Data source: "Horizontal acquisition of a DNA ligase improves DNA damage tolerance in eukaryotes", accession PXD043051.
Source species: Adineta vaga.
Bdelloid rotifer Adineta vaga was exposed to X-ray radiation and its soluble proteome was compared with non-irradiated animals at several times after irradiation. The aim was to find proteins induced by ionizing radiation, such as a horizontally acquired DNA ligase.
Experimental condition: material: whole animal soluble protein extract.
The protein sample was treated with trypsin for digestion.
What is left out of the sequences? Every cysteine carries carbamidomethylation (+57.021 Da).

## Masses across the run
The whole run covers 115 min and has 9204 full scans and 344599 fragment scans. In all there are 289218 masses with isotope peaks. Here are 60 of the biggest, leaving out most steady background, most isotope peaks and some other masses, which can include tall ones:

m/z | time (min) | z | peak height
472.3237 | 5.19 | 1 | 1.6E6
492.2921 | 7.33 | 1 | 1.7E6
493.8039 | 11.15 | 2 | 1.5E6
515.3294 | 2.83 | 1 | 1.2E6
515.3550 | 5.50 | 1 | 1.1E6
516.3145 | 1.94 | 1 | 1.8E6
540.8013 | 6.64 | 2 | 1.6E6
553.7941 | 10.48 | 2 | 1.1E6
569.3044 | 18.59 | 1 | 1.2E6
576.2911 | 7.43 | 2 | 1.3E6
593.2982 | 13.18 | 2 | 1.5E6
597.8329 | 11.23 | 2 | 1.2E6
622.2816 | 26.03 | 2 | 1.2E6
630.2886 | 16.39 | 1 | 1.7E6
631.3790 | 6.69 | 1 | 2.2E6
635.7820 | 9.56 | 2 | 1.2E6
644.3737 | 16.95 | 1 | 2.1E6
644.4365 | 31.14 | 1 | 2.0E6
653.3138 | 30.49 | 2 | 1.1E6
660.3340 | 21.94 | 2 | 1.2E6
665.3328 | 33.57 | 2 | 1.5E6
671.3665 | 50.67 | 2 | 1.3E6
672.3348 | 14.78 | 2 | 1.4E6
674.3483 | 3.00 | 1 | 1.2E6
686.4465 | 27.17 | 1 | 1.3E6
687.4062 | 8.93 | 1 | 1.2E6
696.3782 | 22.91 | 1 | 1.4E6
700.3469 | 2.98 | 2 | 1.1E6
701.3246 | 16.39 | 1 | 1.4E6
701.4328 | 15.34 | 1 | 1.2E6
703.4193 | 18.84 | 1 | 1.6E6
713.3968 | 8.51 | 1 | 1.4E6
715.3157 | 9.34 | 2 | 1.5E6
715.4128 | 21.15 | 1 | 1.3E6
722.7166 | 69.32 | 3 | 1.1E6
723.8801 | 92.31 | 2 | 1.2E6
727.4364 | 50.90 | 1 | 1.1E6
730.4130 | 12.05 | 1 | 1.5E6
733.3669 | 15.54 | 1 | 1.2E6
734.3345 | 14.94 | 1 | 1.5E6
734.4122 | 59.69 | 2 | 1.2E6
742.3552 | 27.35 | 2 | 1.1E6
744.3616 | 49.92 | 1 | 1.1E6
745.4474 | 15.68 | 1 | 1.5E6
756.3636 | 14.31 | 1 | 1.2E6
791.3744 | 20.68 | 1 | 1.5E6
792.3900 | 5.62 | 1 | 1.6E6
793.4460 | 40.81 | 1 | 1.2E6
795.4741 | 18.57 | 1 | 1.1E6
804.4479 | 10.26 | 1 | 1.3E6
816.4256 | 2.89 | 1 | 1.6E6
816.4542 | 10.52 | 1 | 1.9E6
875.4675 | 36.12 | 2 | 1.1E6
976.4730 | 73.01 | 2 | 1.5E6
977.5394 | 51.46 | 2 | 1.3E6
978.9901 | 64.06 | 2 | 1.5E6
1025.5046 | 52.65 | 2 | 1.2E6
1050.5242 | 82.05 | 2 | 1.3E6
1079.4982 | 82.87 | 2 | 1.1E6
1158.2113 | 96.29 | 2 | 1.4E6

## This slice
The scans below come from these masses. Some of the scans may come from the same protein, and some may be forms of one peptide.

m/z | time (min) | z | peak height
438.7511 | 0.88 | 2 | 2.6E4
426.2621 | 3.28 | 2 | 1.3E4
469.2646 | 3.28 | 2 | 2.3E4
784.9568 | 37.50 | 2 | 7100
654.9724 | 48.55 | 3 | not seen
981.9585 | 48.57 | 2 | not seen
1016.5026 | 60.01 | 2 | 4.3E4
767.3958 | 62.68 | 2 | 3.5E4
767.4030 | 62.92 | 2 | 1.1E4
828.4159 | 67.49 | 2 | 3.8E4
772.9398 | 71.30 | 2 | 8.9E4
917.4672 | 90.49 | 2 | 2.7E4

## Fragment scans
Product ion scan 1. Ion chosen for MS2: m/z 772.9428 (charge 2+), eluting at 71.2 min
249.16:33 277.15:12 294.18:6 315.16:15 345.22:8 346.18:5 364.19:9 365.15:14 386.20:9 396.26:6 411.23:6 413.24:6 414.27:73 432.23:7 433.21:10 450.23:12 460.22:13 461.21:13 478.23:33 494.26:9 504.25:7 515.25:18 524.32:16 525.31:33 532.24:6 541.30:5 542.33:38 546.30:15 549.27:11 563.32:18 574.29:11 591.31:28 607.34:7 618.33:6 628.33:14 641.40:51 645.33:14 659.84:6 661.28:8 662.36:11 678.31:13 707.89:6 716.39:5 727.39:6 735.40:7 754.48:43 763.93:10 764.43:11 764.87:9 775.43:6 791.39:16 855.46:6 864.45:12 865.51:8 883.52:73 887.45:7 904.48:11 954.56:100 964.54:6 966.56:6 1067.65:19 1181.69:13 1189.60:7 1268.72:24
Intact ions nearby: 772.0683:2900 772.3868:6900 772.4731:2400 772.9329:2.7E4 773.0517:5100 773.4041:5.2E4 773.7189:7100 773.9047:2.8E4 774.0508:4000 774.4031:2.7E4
Ranking: {"IYSNLAEIVQPLGK": "75%"}
Ions assigned:
249.16 33 a2
277.15 12 b2
294.18 6 ?
315.16 15 internal SNL
345.22 8 ?
346.18 5 b3-18
364.19 9 b3
365.15 14 ?
386.20 9 internal SNLA
396.26 6 y4-18
411.23 6 ?
413.24 6 ?
414.27 73 y4
432.23 7 ?
433.21 10 ?
450.23 12 a4
460.22 13 b4-18
461.21 13 b4-17
478.23 33 b4
494.26 9 ?
504.25 7 ?
515.25 18 ?
524.32 16 ?
525.31 33 ?
532.24 6 ?
541.30 5 ?
542.33 38 y5
546.30 15 ?
549.27 11 ?
563.32 18 a5
574.29 11 b5-17
591.31 28 b5
607.34 7 ?
618.33 6 ?
628.33 14 ?
641.40 51 y6
645.33 14 b6-17
659.84 6 ?
661.28 8 ?
662.36 11 b6
678.31 13 ?
707.89 6 y13-17^2+
716.39 5 y13^2+
727.39 6 ?
735.40 7 ?
754.48 43 y7
763.93 10 precursor-18^2+
764.43 11 precursor-17^2+
764.87 9 ?
775.43 6 ?
791.39 16 b7
855.46 6 ?
864.45 12 ?
865.51 8 y8-18
883.52 73 y8
887.45 7 b8-17
904.48 11 b8
954.56 100 y9
964.54 6 ?
966.56 6 ?
1067.65 19 y10
1181.69 13 y11
1189.60 7 ?
1268.72 24 y12

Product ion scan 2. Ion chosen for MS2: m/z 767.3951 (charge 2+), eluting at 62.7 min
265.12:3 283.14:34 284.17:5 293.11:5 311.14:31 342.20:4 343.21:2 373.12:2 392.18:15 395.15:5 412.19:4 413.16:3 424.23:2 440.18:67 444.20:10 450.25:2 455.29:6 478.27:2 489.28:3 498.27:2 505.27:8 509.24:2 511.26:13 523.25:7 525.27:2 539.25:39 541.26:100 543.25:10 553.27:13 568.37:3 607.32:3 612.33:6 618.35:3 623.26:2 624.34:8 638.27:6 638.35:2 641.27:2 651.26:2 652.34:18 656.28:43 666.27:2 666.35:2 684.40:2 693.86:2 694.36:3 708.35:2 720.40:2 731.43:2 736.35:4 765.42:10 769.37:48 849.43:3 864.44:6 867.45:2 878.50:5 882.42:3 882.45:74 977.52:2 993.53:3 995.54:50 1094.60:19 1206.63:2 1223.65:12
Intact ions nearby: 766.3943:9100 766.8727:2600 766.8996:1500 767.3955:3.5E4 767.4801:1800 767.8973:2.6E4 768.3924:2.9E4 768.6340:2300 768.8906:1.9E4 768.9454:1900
Ranking: {"FYEVILIDPCHK": "99%"}
From: Ribosomal protein L15 (EDS130_LOCUS15766, A0A813VSW6, Adineta ricciae)
Ions assigned:
265.12 3 internal YE-28
283.14 34 a2
284.17 5 y2
293.11 5 internal YE
311.14 31 b2
342.20 4 internal EVI
343.21 2 ?
373.12 2 ?
392.18 15 internal YEV
395.15 5 internal PCH
412.19 4 a3
413.16 3 ?
424.23 2 ?
440.18 67 b3
444.20 10 y3
450.25 2 ?
455.29 6 internal EVIL
478.27 2 ?
489.28 3 ?
498.27 2 y8^2+
505.27 8 internal YEVI
509.24 2 ?
511.26 13 a4
523.25 7 y4-18
525.27 2 ?
539.25 39 b4
541.26 100 y4
543.25 10 ?
553.27 13 ?
568.37 3 ?
607.32 3 ?
612.33 6 y10^2+
618.35 3 ?
623.26 2 ?
624.34 8 a5
638.27 6 y5-18
638.35 2 ?
641.27 2 ?
651.26 2 ?
652.34 18 b5
656.28 43 y5
666.27 2 ?
666.35 2 ?
684.40 2 ?
693.86 2 y11^2+
694.36 3 y11^2+ M+1
708.35 2 ?
720.40 2 ?
731.43 2 ?
736.35 4 ?
765.42 10 b6
769.37 48 y6
849.43 3 ?
864.44 6 y7-18
867.45 2 ?
878.50 5 b7
882.42 3 ?
882.45 74 y7
977.52 2 y8-18
993.53 3 b8
995.54 50 y8
1094.60 19 y9
1206.63 2 y10-17
1223.65 12 y10

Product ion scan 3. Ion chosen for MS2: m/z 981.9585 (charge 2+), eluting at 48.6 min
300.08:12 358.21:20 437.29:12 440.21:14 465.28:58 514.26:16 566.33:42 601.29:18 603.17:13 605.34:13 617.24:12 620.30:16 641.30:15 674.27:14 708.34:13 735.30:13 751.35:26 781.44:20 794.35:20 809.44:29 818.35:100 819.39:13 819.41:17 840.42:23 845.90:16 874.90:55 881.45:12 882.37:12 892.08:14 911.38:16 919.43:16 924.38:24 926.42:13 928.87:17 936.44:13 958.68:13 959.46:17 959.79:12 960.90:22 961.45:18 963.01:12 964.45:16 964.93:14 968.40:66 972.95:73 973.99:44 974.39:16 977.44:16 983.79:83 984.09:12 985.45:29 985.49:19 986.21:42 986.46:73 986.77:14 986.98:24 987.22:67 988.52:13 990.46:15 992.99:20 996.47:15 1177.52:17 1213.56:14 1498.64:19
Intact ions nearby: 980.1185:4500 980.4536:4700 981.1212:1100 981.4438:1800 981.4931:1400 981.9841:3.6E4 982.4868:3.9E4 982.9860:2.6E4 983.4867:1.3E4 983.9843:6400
Ranking: {"TIIHTGWWGCGAYGNNR": "99%"}
From: PARG catalytic Macro domain-containing protein (EDS130_LOCUS15312, A0A814HFS0, Adineta ricciae)
Ions assigned:
300.08 12 ?
358.21 20 ?
437.29 12 ?
440.21 14 ?
465.28 58 b4
514.26 16 ?
566.33 42 b5
601.29 18 ?
603.17 13 ?
605.34 13 b6-18
617.24 12 ?
620.30 16 ?
641.30 15 ?
674.27 14 ?
708.34 13 ?
735.30 13 ?
751.35 26 y7
781.44 20 a7
794.35 20 ?
809.44 29 b7
818.35 100 y14^2+
819.39 13 ?
819.41 17 ?
840.42 23 ?
845.90 16 ?
874.90 55 y15^2+
881.45 12 ?
882.37 12 ?
892.08 14 ?
911.38 16 y8
919.43 16 ?
924.38 24 ?
926.42 13 ?
928.87 17 ?
936.44 13 ?
958.68 13 ?
959.46 17 ?
959.79 12 ?
960.90 22 ?
961.45 18 ?
963.01 12 ?
964.45 16 ?
964.93 14 ?
968.40 66 y9
972.95 73 precursor-18^2+
973.99 44 ?
974.39 16 ?
977.44 16 ?
983.79 83 ?
984.09 12 ?
985.45 29 ?
985.49 19 ?
986.21 42 ?
986.46 73 ?
986.77 14 ?
986.98 24 ?
987.22 67 ?
988.52 13 ?
990.46 15 ?
992.99 20 ?
996.47 15 ?
1177.52 17 ?
1213.56 14 ?
1498.64 19 y13

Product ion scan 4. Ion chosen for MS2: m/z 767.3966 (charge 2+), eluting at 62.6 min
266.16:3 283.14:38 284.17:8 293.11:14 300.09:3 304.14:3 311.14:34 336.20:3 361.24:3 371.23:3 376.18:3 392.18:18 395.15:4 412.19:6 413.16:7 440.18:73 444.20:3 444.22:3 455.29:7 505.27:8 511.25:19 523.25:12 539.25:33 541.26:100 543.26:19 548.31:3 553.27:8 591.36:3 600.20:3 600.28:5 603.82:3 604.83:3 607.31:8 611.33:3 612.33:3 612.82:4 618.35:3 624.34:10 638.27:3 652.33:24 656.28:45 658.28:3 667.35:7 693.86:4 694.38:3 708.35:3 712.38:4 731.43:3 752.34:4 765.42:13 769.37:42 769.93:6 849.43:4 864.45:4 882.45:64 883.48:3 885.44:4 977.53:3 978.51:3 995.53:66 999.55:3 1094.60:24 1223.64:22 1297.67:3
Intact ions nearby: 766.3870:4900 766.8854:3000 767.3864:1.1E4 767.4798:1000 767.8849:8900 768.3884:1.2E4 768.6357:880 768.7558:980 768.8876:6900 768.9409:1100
The same precursor as scan 2 and at about the same time. Recurring here: scan 2's y5, y6, y7, y8, y9, y10, y10^2+ and y11^2+.
Ranking: {"FYEVILIDPCHK": "99%"}
From: Ribosomal protein L15 (EDS130_LOCUS15766, A0A813VSW6, Adineta ricciae)
Ions assigned:
266.16 3 ?
283.14 38 a2
284.17 8 y2
293.11 14 internal YE
300.09 3 ?
304.14 3 ?
311.14 34 b2
336.20 3 ?
361.24 3 ?
371.23 3 ?
376.18 3 y6-18^2+
392.18 18 internal YEV
395.15 4 internal PCH
412.19 6 a3
413.16 7 ?
440.18 73 b3
444.20 3 y3
444.22 3 ?
455.29 7 internal EVIL
505.27 8 internal YEVI
511.25 19 a4
523.25 12 y4-18
539.25 33 b4
541.26 100 y4
543.26 19 ?
548.31 3 ?
553.27 8 ?
591.36 3 ?
600.20 3 ?
600.28 5 ?
603.82 3 y10-17^2+
604.83 3 ?
607.31 8 ?
611.33 3 ?
612.33 3 y10^2+
612.82 4 ?
618.35 3 ?
624.34 10 a5
638.27 3 y5-18
652.33 24 b5
656.28 45 y5
658.28 3 ?
667.35 7 ?
693.86 4 y11^2+
694.38 3 ?
708.35 3 ?
712.38 4 ?
731.43 3 ?
752.34 4 y6-17
765.42 13 b6
769.37 42 y6
769.93 6 ?
849.43 4 ?
864.45 4 y7-18
882.45 64 y7
883.48 3 ?
885.44 4 ?
977.53 3 y8-18
978.51 3 y8-17
995.53 66 y8
999.55 3 ?
1094.60 24 y9
1223.64 22 y10
1297.67 3 ?

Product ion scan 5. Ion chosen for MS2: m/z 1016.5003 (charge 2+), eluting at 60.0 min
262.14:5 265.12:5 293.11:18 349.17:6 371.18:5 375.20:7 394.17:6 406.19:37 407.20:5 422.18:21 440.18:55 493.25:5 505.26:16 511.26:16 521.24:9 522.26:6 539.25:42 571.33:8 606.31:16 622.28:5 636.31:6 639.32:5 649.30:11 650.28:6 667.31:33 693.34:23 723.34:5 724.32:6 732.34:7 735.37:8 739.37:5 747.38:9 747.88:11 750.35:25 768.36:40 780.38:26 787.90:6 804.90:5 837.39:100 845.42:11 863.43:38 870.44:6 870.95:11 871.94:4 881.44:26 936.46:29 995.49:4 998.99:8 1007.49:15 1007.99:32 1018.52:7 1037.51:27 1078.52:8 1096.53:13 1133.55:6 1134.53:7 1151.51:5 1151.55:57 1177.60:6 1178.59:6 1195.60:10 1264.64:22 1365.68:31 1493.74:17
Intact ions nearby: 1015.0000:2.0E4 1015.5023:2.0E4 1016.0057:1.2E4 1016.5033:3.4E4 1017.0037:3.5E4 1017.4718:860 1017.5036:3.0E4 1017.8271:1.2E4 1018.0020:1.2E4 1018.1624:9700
Ranking: {"EYFVQTINTVGSSTVGSDK": "99%"}
From: PARG catalytic Macro domain-containing protein (EDS130_LOCUS15312, A0A814HFS0, Adineta ricciae)
Ions assigned:
262.14 5 y2
265.12 5 a2
293.11 18 b2
349.17 6 y3
371.18 5 ?
375.20 7 internal FVQ
394.17 6 ?
406.19 37 y4
407.20 5 ?
422.18 21 b3-18
440.18 55 b3
493.25 5 ?
505.26 16 y5
511.26 16 a4
521.24 9 b4-18
522.26 6 ?
539.25 42 b4
571.33 8 ?
606.31 16 y6
622.28 5 ?
636.31 6 ?
639.32 5 a5
649.30 11 b5-18
650.28 6 b5-17
667.31 33 b5
693.34 23 y7
723.34 5 ?
724.32 6 ?
732.34 7 ?
735.37 8 ?
739.37 5 ?
747.38 9 y15^2+
747.88 11 y15^2+ M+1
750.35 25 b6-18
768.36 40 b6
780.38 26 y8
787.90 6 y16-18^2+
804.90 5 ?
837.39 100 y9
845.42 11 ?
863.43 38 b7-18
870.44 6 y17^2+
870.95 11 y17^2+ M+1
871.94 4 ?
881.44 26 b7
936.46 29 y10
995.49 4 b8
998.99 8 ?
1007.49 15 precursor-18^2+
1007.99 32 precursor-17^2+
1018.52 7 ?
1037.51 27 y11
1078.52 8 b9-18
1096.53 13 b9
1133.55 6 y12-18
1134.53 7 y12-17
1151.51 5 ?
1151.55 57 y12
1177.60 6 b10-18
1178.59 6 b10-17
1195.60 10 b10
1264.64 22 y13
1365.68 31 y14
1493.74 17 y15

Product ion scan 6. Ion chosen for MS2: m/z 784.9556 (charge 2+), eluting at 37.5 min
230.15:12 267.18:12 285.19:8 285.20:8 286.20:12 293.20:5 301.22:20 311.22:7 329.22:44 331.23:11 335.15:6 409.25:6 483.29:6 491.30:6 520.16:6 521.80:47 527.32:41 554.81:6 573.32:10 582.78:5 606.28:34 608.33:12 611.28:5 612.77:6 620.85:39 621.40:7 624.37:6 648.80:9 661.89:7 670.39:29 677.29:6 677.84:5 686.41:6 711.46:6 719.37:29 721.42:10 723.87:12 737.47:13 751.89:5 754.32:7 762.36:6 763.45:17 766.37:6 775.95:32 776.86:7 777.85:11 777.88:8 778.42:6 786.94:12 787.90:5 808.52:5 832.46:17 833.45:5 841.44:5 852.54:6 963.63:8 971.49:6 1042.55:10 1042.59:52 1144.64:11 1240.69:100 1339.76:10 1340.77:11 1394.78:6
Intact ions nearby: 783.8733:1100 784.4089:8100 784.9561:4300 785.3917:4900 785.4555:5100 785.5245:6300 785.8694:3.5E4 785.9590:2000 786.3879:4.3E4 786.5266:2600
Ranking: {"KTVPTPILISNTER": "99%"}
From: PARG catalytic Macro domain-containing protein (EDS130_LOCUS15312, A0A814HFS0, Adineta ricciae)
Ions assigned:
230.15 12 b2
267.18 12 ?
285.19 8 ?
285.20 8 ?
286.20 12 ?
293.20 5 ?
301.22 20 a3
311.22 7 ?
329.22 44 b3
331.23 11 ?
335.15 6 ?
409.25 6 b4-17
483.29 6 ?
491.30 6 ?
520.16 6 ?
521.80 47 y9^2+
527.32 41 b5
554.81 6 ?
573.32 10 ?
582.78 5 ?
606.28 34 y5
608.33 12 ?
611.28 5 ?
612.77 6 ?
620.85 39 y11^2+
621.40 7 ?
624.37 6 b6
648.80 9 ?
661.89 7 ?
670.39 29 y12^2+
677.29 6 ?
677.84 5 ?
686.41 6 ?
711.46 6 ?
719.37 29 y6
721.42 10 ?
723.87 12 ?
737.47 13 b7
751.89 5 ?
754.32 7 ?
762.36 6 ?
763.45 17 ?
766.37 6 ?
775.95 32 precursor-18^2+
776.86 7 ?
777.85 11 ?
777.88 8 ?
778.42 6 ?
786.94 12 ?
787.90 5 ?
808.52 5 ?
832.46 17 y7
833.45 5 ?
841.44 5 ?
852.54 6 ?
963.63 8 b9
971.49 6 ?
1042.55 10 ?
1042.59 52 y9
1144.64 11 ?
1240.69 100 y11
1339.76 10 y12
1340.77 11 y12 M+1
1394.78 6 b13

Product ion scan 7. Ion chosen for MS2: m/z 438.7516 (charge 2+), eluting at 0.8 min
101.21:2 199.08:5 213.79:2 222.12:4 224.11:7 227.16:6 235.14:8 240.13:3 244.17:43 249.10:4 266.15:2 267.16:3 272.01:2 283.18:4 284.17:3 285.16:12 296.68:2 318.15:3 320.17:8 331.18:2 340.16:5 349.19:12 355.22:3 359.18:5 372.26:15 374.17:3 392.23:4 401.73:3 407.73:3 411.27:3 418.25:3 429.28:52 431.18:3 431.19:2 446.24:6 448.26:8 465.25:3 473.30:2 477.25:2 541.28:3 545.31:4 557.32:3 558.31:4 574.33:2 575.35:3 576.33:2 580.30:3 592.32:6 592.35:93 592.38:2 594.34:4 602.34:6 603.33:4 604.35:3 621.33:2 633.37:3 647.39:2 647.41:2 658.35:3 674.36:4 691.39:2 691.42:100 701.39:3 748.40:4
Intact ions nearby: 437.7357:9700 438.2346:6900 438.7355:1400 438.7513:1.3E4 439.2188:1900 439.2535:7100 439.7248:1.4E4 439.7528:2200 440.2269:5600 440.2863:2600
Ranking: {"GQVYGKPK": "98%"}
From: Ribosomal protein L15 (EDS130_LOCUS15766, A0A813VSW6, Adineta ricciae)
Ions assigned:
101.21 2 ?
199.08 5 ?
213.79 2 ?
222.12 4 ?
224.11 7 ?
227.16 6 ?
235.14 8 ?
240.13 3 ?
244.17 43 y2
249.10 4 ?
266.15 2 ?
267.16 3 ?
272.01 2 ?
283.18 4 internal GKP
284.17 3 ?
285.16 12 b3
296.68 2 y5^2+
318.15 3 ?
320.17 8 ?
331.18 2 ?
340.16 5 ?
349.19 12 internal YGK
355.22 3 ?
359.18 5 ?
372.26 15 y3
374.17 3 ?
392.23 4 ?
401.73 3 y7-17^2+
407.73 3 ?
411.27 3 y4-18
418.25 3 ?
429.28 52 y4
431.18 3 ?
431.19 2 b4-17
446.24 6 internal YGKP
448.26 8 ?
465.25 3 ?
473.30 2 ?
477.25 2 ?
541.28 3 ?
545.31 4 ?
557.32 3 ?
558.31 4 ?
574.33 2 ?
575.35 3 ?
576.33 2 ?
580.30 3 ?
592.32 6 ?
592.35 93 y5
592.38 2 ?
594.34 4 ?
602.34 6 ?
603.33 4 ?
604.35 3 ?
621.33 2 ?
633.37 3 ?
647.39 2 ?
647.41 2 ?
658.35 3 ?
674.36 4 ?
691.39 2 ?
691.42 100 y6
701.39 3 ?
748.40 4 ?

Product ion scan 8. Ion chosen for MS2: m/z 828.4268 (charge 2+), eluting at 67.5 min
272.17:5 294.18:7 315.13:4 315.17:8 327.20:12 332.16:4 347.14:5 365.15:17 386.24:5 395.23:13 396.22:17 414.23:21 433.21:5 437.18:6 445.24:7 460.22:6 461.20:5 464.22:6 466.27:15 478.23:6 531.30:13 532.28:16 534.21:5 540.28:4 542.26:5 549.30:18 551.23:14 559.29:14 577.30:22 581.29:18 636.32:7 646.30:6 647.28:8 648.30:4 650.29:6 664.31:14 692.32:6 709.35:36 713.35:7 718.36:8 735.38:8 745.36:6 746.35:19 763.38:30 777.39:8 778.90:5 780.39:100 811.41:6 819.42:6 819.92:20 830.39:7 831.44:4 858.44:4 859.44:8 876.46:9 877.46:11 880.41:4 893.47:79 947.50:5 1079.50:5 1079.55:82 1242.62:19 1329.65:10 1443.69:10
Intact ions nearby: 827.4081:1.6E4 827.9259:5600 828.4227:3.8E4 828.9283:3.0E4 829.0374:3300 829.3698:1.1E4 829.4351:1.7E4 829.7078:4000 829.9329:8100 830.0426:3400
Ranking: {"VLNSYWIAQDATFK": "99%"}
From: Ribosomal protein L15 (EDS130_LOCUS15766, A0A813VSW6, Adineta ricciae)
Ions assigned:
272.17 5 ?
294.18 7 y2
315.13 4 internal AQD
315.17 8 internal LNS
327.20 12 b3
332.16 4 ?
347.14 5 internal NSY-18
365.15 17 internal NSY
386.24 5 a4
395.23 13 y3
396.22 17 b4-18
414.23 21 b4
433.21 5 ?
437.18 6 internal SYW
445.24 7 ?
460.22 6 ?
461.20 5 ?
464.22 6 ?
466.27 15 y4
478.23 6 internal LNSY
531.30 13 ?
532.28 16 ?
534.21 5 ?
540.28 4 y9^2+
542.26 5 ?
549.30 18 a5
551.23 14 internal NSYW
559.29 14 b5-18
577.30 22 b5
581.29 18 y5
636.32 7 ?
646.30 6 ?
647.28 8 ?
648.30 4 ?
650.29 6 ?
664.31 14 ?
692.32 6 y6-17
709.35 36 y6
713.35 7 y12-18^2+
718.36 8 ?
735.38 8 ?
745.36 6 b6-18
746.35 19 b6-17
763.38 30 b6
777.39 8 ?
778.90 5 y13^2+
780.39 100 y7
811.41 6 ?
819.42 6 precursor-18^2+
819.92 20 precursor-17^2+
830.39 7 ?
831.44 4 ?
858.44 4 b7-18
859.44 8 b7-17
876.46 9 b7
877.46 11 ?
880.41 4 ?
893.47 79 y8
947.50 5 b8
1079.50 5 ?
1079.55 82 y9
1242.62 19 y10
1329.65 10 y11
1443.69 10 y12

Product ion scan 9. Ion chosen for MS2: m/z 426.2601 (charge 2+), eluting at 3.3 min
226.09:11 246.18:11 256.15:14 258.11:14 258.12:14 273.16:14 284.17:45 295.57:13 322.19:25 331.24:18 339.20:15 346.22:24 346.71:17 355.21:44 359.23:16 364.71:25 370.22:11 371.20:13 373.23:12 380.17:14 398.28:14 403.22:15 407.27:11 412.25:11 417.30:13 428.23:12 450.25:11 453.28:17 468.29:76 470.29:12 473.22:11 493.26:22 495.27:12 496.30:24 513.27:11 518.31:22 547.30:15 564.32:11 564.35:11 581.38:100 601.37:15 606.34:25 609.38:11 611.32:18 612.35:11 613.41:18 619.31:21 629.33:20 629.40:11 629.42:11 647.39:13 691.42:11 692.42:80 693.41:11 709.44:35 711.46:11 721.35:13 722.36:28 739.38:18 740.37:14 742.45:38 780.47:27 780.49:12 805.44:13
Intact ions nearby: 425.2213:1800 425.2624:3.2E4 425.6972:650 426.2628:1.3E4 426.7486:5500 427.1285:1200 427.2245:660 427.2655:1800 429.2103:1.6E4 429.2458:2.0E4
Ranking: {"AAQLLAHK": "98%"}
From: PARG catalytic Macro domain-containing protein (EDS130_LOCUS15312, A0A814HFS0, Adineta ricciae)
Ions assigned:
226.09 11 ?
246.18 11 ?
256.15 14 ?
258.11 14 ?
258.12 14 ?
273.16 14 ?
284.17 45 y2
295.57 13 ?
322.19 25 internal LAH
331.24 18 ?
339.20 15 ?
346.22 24 ?
346.71 17 y6-17^2+
355.21 44 y3
359.23 16 ?
364.71 25 ?
370.22 11 ?
371.20 13 ?
373.23 12 ?
380.17 14 ?
398.28 14 ?
403.22 15 ?
407.27 11 ?
412.25 11 ?
417.30 13 ?
428.23 12 ?
450.25 11 ?
453.28 17 ?
468.29 76 y4
470.29 12 ?
473.22 11 ?
493.26 22 ?
495.27 12 ?
496.30 24 ?
513.27 11 ?
518.31 22 ?
547.30 15 ?
564.32 11 ?
564.35 11 y5-17
581.38 100 y5
601.37 15 ?
606.34 25 ?
609.38 11 ?
611.32 18 ?
612.35 11 ?
613.41 18 ?
619.31 21 ?
629.33 20 ?
629.40 11 ?
629.42 11 ?
647.39 13 ?
691.42 11 ?
692.42 80 y6-17
693.41 11 ?
709.44 35 y6
711.46 11 ?
721.35 13 ?
722.36 28 ?
739.38 18 ?
740.37 14 ?
742.45 38 ?
780.47 27 y7
780.49 12 ?
805.44 13 ?

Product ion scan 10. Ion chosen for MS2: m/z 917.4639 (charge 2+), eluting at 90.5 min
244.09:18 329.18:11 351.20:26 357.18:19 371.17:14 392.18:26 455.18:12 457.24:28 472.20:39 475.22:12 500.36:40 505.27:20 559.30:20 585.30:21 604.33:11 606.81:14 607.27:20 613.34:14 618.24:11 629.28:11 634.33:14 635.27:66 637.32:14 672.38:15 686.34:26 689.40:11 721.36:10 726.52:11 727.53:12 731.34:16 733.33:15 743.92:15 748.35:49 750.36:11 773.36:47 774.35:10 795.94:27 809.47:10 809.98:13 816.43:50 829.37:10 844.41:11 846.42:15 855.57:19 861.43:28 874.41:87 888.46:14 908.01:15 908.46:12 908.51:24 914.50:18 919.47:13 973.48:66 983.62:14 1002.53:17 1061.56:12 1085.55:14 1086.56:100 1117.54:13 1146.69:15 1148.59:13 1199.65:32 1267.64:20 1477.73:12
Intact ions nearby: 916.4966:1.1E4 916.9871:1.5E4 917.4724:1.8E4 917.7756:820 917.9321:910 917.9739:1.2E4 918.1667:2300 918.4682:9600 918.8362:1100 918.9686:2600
Ranking: {"DQIDYILVTCYVGFK": "99%"}
From: PARG catalytic Macro domain-containing protein (EDS130_LOCUS15312, A0A814HFS0, Adineta ricciae)
Ions assigned:
244.09 18 b2
329.18 11 a3
351.20 26 y3
357.18 19 b3
371.17 14 ?
392.18 26 internal IDY
455.18 12 b4-17
457.24 28 ?
472.20 39 b4
475.22 12 ?
500.36 40 ?
505.27 20 internal IDYI
559.30 20 ?
585.30 21 ?
604.33 11 ?
606.81 14 ?
607.27 20 a5
613.34 14 y5
618.24 11 b5-17
629.28 11 ?
634.33 14 ?
635.27 66 b5
637.32 14 ?
672.38 15 ?
686.34 26 ?
689.40 11 ?
721.36 10 ?
726.52 11 ?
727.53 12 ?
731.34 16 ?
733.33 15 ?
743.92 15 ?
748.35 49 b6
750.36 11 ?
773.36 47 y6
774.35 10 ?
795.94 27 ?
809.47 10 ?
809.98 13 ?
816.43 50 ?
829.37 10 ?
844.41 11 b7-17
846.42 15 ?
855.57 19 ?
861.43 28 b7
874.41 87 y7
888.46 14 ?
908.01 15 ?
908.46 12 precursor-18^2+
908.51 24 ?
914.50 18 ?
919.47 13 ?
973.48 66 y8
983.62 14 ?
1002.53 17 ?
1061.56 12 b9
1085.55 14 ?
1086.56 100 y9
1117.54 13 ?
1146.69 15 ?
1148.59 13 ?
1199.65 32 y10
1267.64 20 ?
1477.73 12 y12

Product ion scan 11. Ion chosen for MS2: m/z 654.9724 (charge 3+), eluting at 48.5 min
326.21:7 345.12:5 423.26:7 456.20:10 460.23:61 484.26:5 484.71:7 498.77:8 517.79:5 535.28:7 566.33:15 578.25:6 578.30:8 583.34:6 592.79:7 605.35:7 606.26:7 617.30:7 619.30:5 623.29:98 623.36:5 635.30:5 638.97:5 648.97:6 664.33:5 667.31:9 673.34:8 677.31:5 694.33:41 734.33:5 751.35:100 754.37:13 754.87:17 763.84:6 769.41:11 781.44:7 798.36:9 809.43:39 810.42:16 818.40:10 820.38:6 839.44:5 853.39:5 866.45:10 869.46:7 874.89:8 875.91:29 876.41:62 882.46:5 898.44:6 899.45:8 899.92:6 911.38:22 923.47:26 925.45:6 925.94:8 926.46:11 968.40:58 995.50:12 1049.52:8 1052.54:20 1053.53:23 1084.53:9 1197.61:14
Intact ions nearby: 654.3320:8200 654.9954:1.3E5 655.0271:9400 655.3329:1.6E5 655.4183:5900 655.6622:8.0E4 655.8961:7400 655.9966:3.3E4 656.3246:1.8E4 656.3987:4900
The same neutral mass as scan 3, in a different charge state and at about the same time. Recurring here: that scan's b5, b7, y7, y8, y9 and y15^2+.
Ranking: {"TIIHTGWWGCGAYGNNR": "99%"}
From: PARG catalytic Macro domain-containing protein (EDS130_LOCUS15312, A0A814HFS0, Adineta ricciae)
Ions assigned:
326.21 7 ?
345.12 5 ?
423.26 7 ?
456.20 10 y8^2+
460.23 61 y4
484.26 5 ?
484.71 7 y9^2+
498.77 8 ?
517.79 5 ?
535.28 7 ?
566.33 15 b5
578.25 6 ?
578.30 8 ?
583.34 6 ?
592.79 7 ?
605.35 7 b6-18
606.26 7 y5-17
617.30 7 ?
619.30 5 ?
623.29 98 y5
623.36 5 b6
635.30 5 b11^2+
638.97 5 ?
648.97 6 precursor-18^3+
664.33 5 ?
667.31 9 ?
673.34 8 ?
677.31 5 y6-17
694.33 41 y6
734.33 5 y7-17
751.35 100 y7
754.37 13 ?
754.87 17 ?
763.84 6 ?
769.41 11 ?
781.44 7 a7
798.36 9 ?
809.43 39 b7
810.42 16 ?
818.40 10 ?
820.38 6 ?
839.44 5 ?
853.39 5 ?
866.45 10 ?
869.46 7 ?
874.89 8 y15^2+
875.91 29 ?
876.41 62 ?
882.46 5 ?
898.44 6 ?
899.45 8 ?
899.92 6 ?
911.38 22 y8
923.47 26 ?
925.45 6 ?
925.94 8 ?
926.46 11 ?
968.40 58 y9
995.50 12 b8
1049.52 8 ?
1052.54 20 b9
1053.53 23 b9 M+1
1084.53 9 ?
1197.61 14 ?

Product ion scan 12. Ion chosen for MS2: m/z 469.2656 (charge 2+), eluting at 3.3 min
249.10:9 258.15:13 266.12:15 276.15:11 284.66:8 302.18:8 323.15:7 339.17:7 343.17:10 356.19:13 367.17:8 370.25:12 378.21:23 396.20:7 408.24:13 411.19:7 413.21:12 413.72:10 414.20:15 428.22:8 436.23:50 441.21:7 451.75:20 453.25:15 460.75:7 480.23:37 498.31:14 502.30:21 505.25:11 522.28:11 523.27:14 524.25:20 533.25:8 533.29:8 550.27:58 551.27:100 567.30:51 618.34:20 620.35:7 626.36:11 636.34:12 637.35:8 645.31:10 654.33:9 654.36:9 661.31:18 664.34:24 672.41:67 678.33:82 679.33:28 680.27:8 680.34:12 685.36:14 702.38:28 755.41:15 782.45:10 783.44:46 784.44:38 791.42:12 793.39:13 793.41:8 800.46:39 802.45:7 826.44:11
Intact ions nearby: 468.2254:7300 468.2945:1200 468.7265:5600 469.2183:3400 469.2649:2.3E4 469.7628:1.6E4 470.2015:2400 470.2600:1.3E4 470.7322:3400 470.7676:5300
Ranking: {"HQGINQLK": "99%"}
From: Ribosomal protein L15 (EDS130_LOCUS15766, A0A813VSW6, Adineta ricciae)
Ions assigned:
249.10 9 b2-17
258.15 13 ?
266.12 15 b2
276.15 11 ?
284.66 8 ?
302.18 8 ?
323.15 7 b3
339.17 7 ?
343.17 10 ?
356.19 13 ?
367.17 8 ?
370.25 12 y3-18
378.21 23 ?
396.20 7 ?
408.24 13 a4
411.19 7 ?
413.21 12 internal QGIN
413.72 10 ?
414.20 15 ?
428.22 8 ?
436.23 50 b4
441.21 7 ?
451.75 20 ?
453.25 15 ?
460.75 7 precursor-17^2+
480.23 37 ?
498.31 14 ?
502.30 21 y4
505.25 11 ?
522.28 11 a5
523.27 14 ?
524.25 20 ?
533.25 8 b5-17
533.29 8 ?
550.27 58 b5
551.27 100 ?
567.30 51 ?
618.34 20 ?
620.35 7 ?
626.36 11 ?
636.34 12 ?
637.35 8 ?
645.31 10 ?
654.33 9 ?
654.36 9 ?
661.31 18 b6-17
664.34 24 ?
672.41 67 y6
678.33 82 b6
679.33 28 ?
680.27 8 ?
680.34 12 ?
685.36 14 ?
702.38 28 ?
755.41 15 ?
782.45 10 ?
783.44 46 y7-17
784.44 38 ?
791.42 12 b7
793.39 13 ?
793.41 8 ?
800.46 39 y7
802.45 7 ?
826.44 11 ?

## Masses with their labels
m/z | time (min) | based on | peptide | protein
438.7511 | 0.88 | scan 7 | GQVYGKPK | Ribosomal protein L15 (A0A813VSW6)
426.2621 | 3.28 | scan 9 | AAQLLAHK | PARG catalytic Macro domain-containing protein (A0A814HFS0)
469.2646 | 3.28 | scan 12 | HQGINQLK | Ribosomal protein L15 (A0A813VSW6)
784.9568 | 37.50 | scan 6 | KTVPTPILISNTER | PARG catalytic Macro domain-containing protein (A0A814HFS0)
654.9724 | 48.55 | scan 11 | TIIHTGWWGCGAYGNNR | PARG catalytic Macro domain-containing protein (A0A814HFS0)
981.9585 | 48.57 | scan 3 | TIIHTGWWGCGAYGNNR | PARG catalytic Macro domain-containing protein (A0A814HFS0)
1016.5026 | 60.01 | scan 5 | EYFVQTINTVGSSTVGSDK | PARG catalytic Macro domain-containing protein (A0A814HFS0)
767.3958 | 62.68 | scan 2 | FYEVILIDPCHK | Ribosomal protein L15 (A0A813VSW6)
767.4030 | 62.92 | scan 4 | FYEVILIDPCHK | Ribosomal protein L15 (A0A813VSW6)
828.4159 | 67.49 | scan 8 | VLNSYWIAQDATFK | Ribosomal protein L15 (A0A813VSW6)
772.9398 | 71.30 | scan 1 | IYSNLAEIVQPLGK (uncertain) | -
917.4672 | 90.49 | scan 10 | DQIDYILVTCYVGFK | PARG catalytic Macro domain-containing protein (A0A814HFS0)

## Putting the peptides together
- Scans 2, 4, 7, 8 and 12: 4 peptides of Ribosomal protein L15 (EDS130_LOCUS15766, A0A813VSW6, Adineta ricciae). These scans cover residues 78-93 and 115-140 of its 204 residues.
- Scans 3, 5, 6, 9, 10 and 11: 5 peptides of PARG catalytic Macro domain-containing protein (EDS130_LOCUS15312, A0A814HFS0, Adineta ricciae). These scans cover residues 171-189, 193-206, 259-281 and 303-319 of its 387 residues.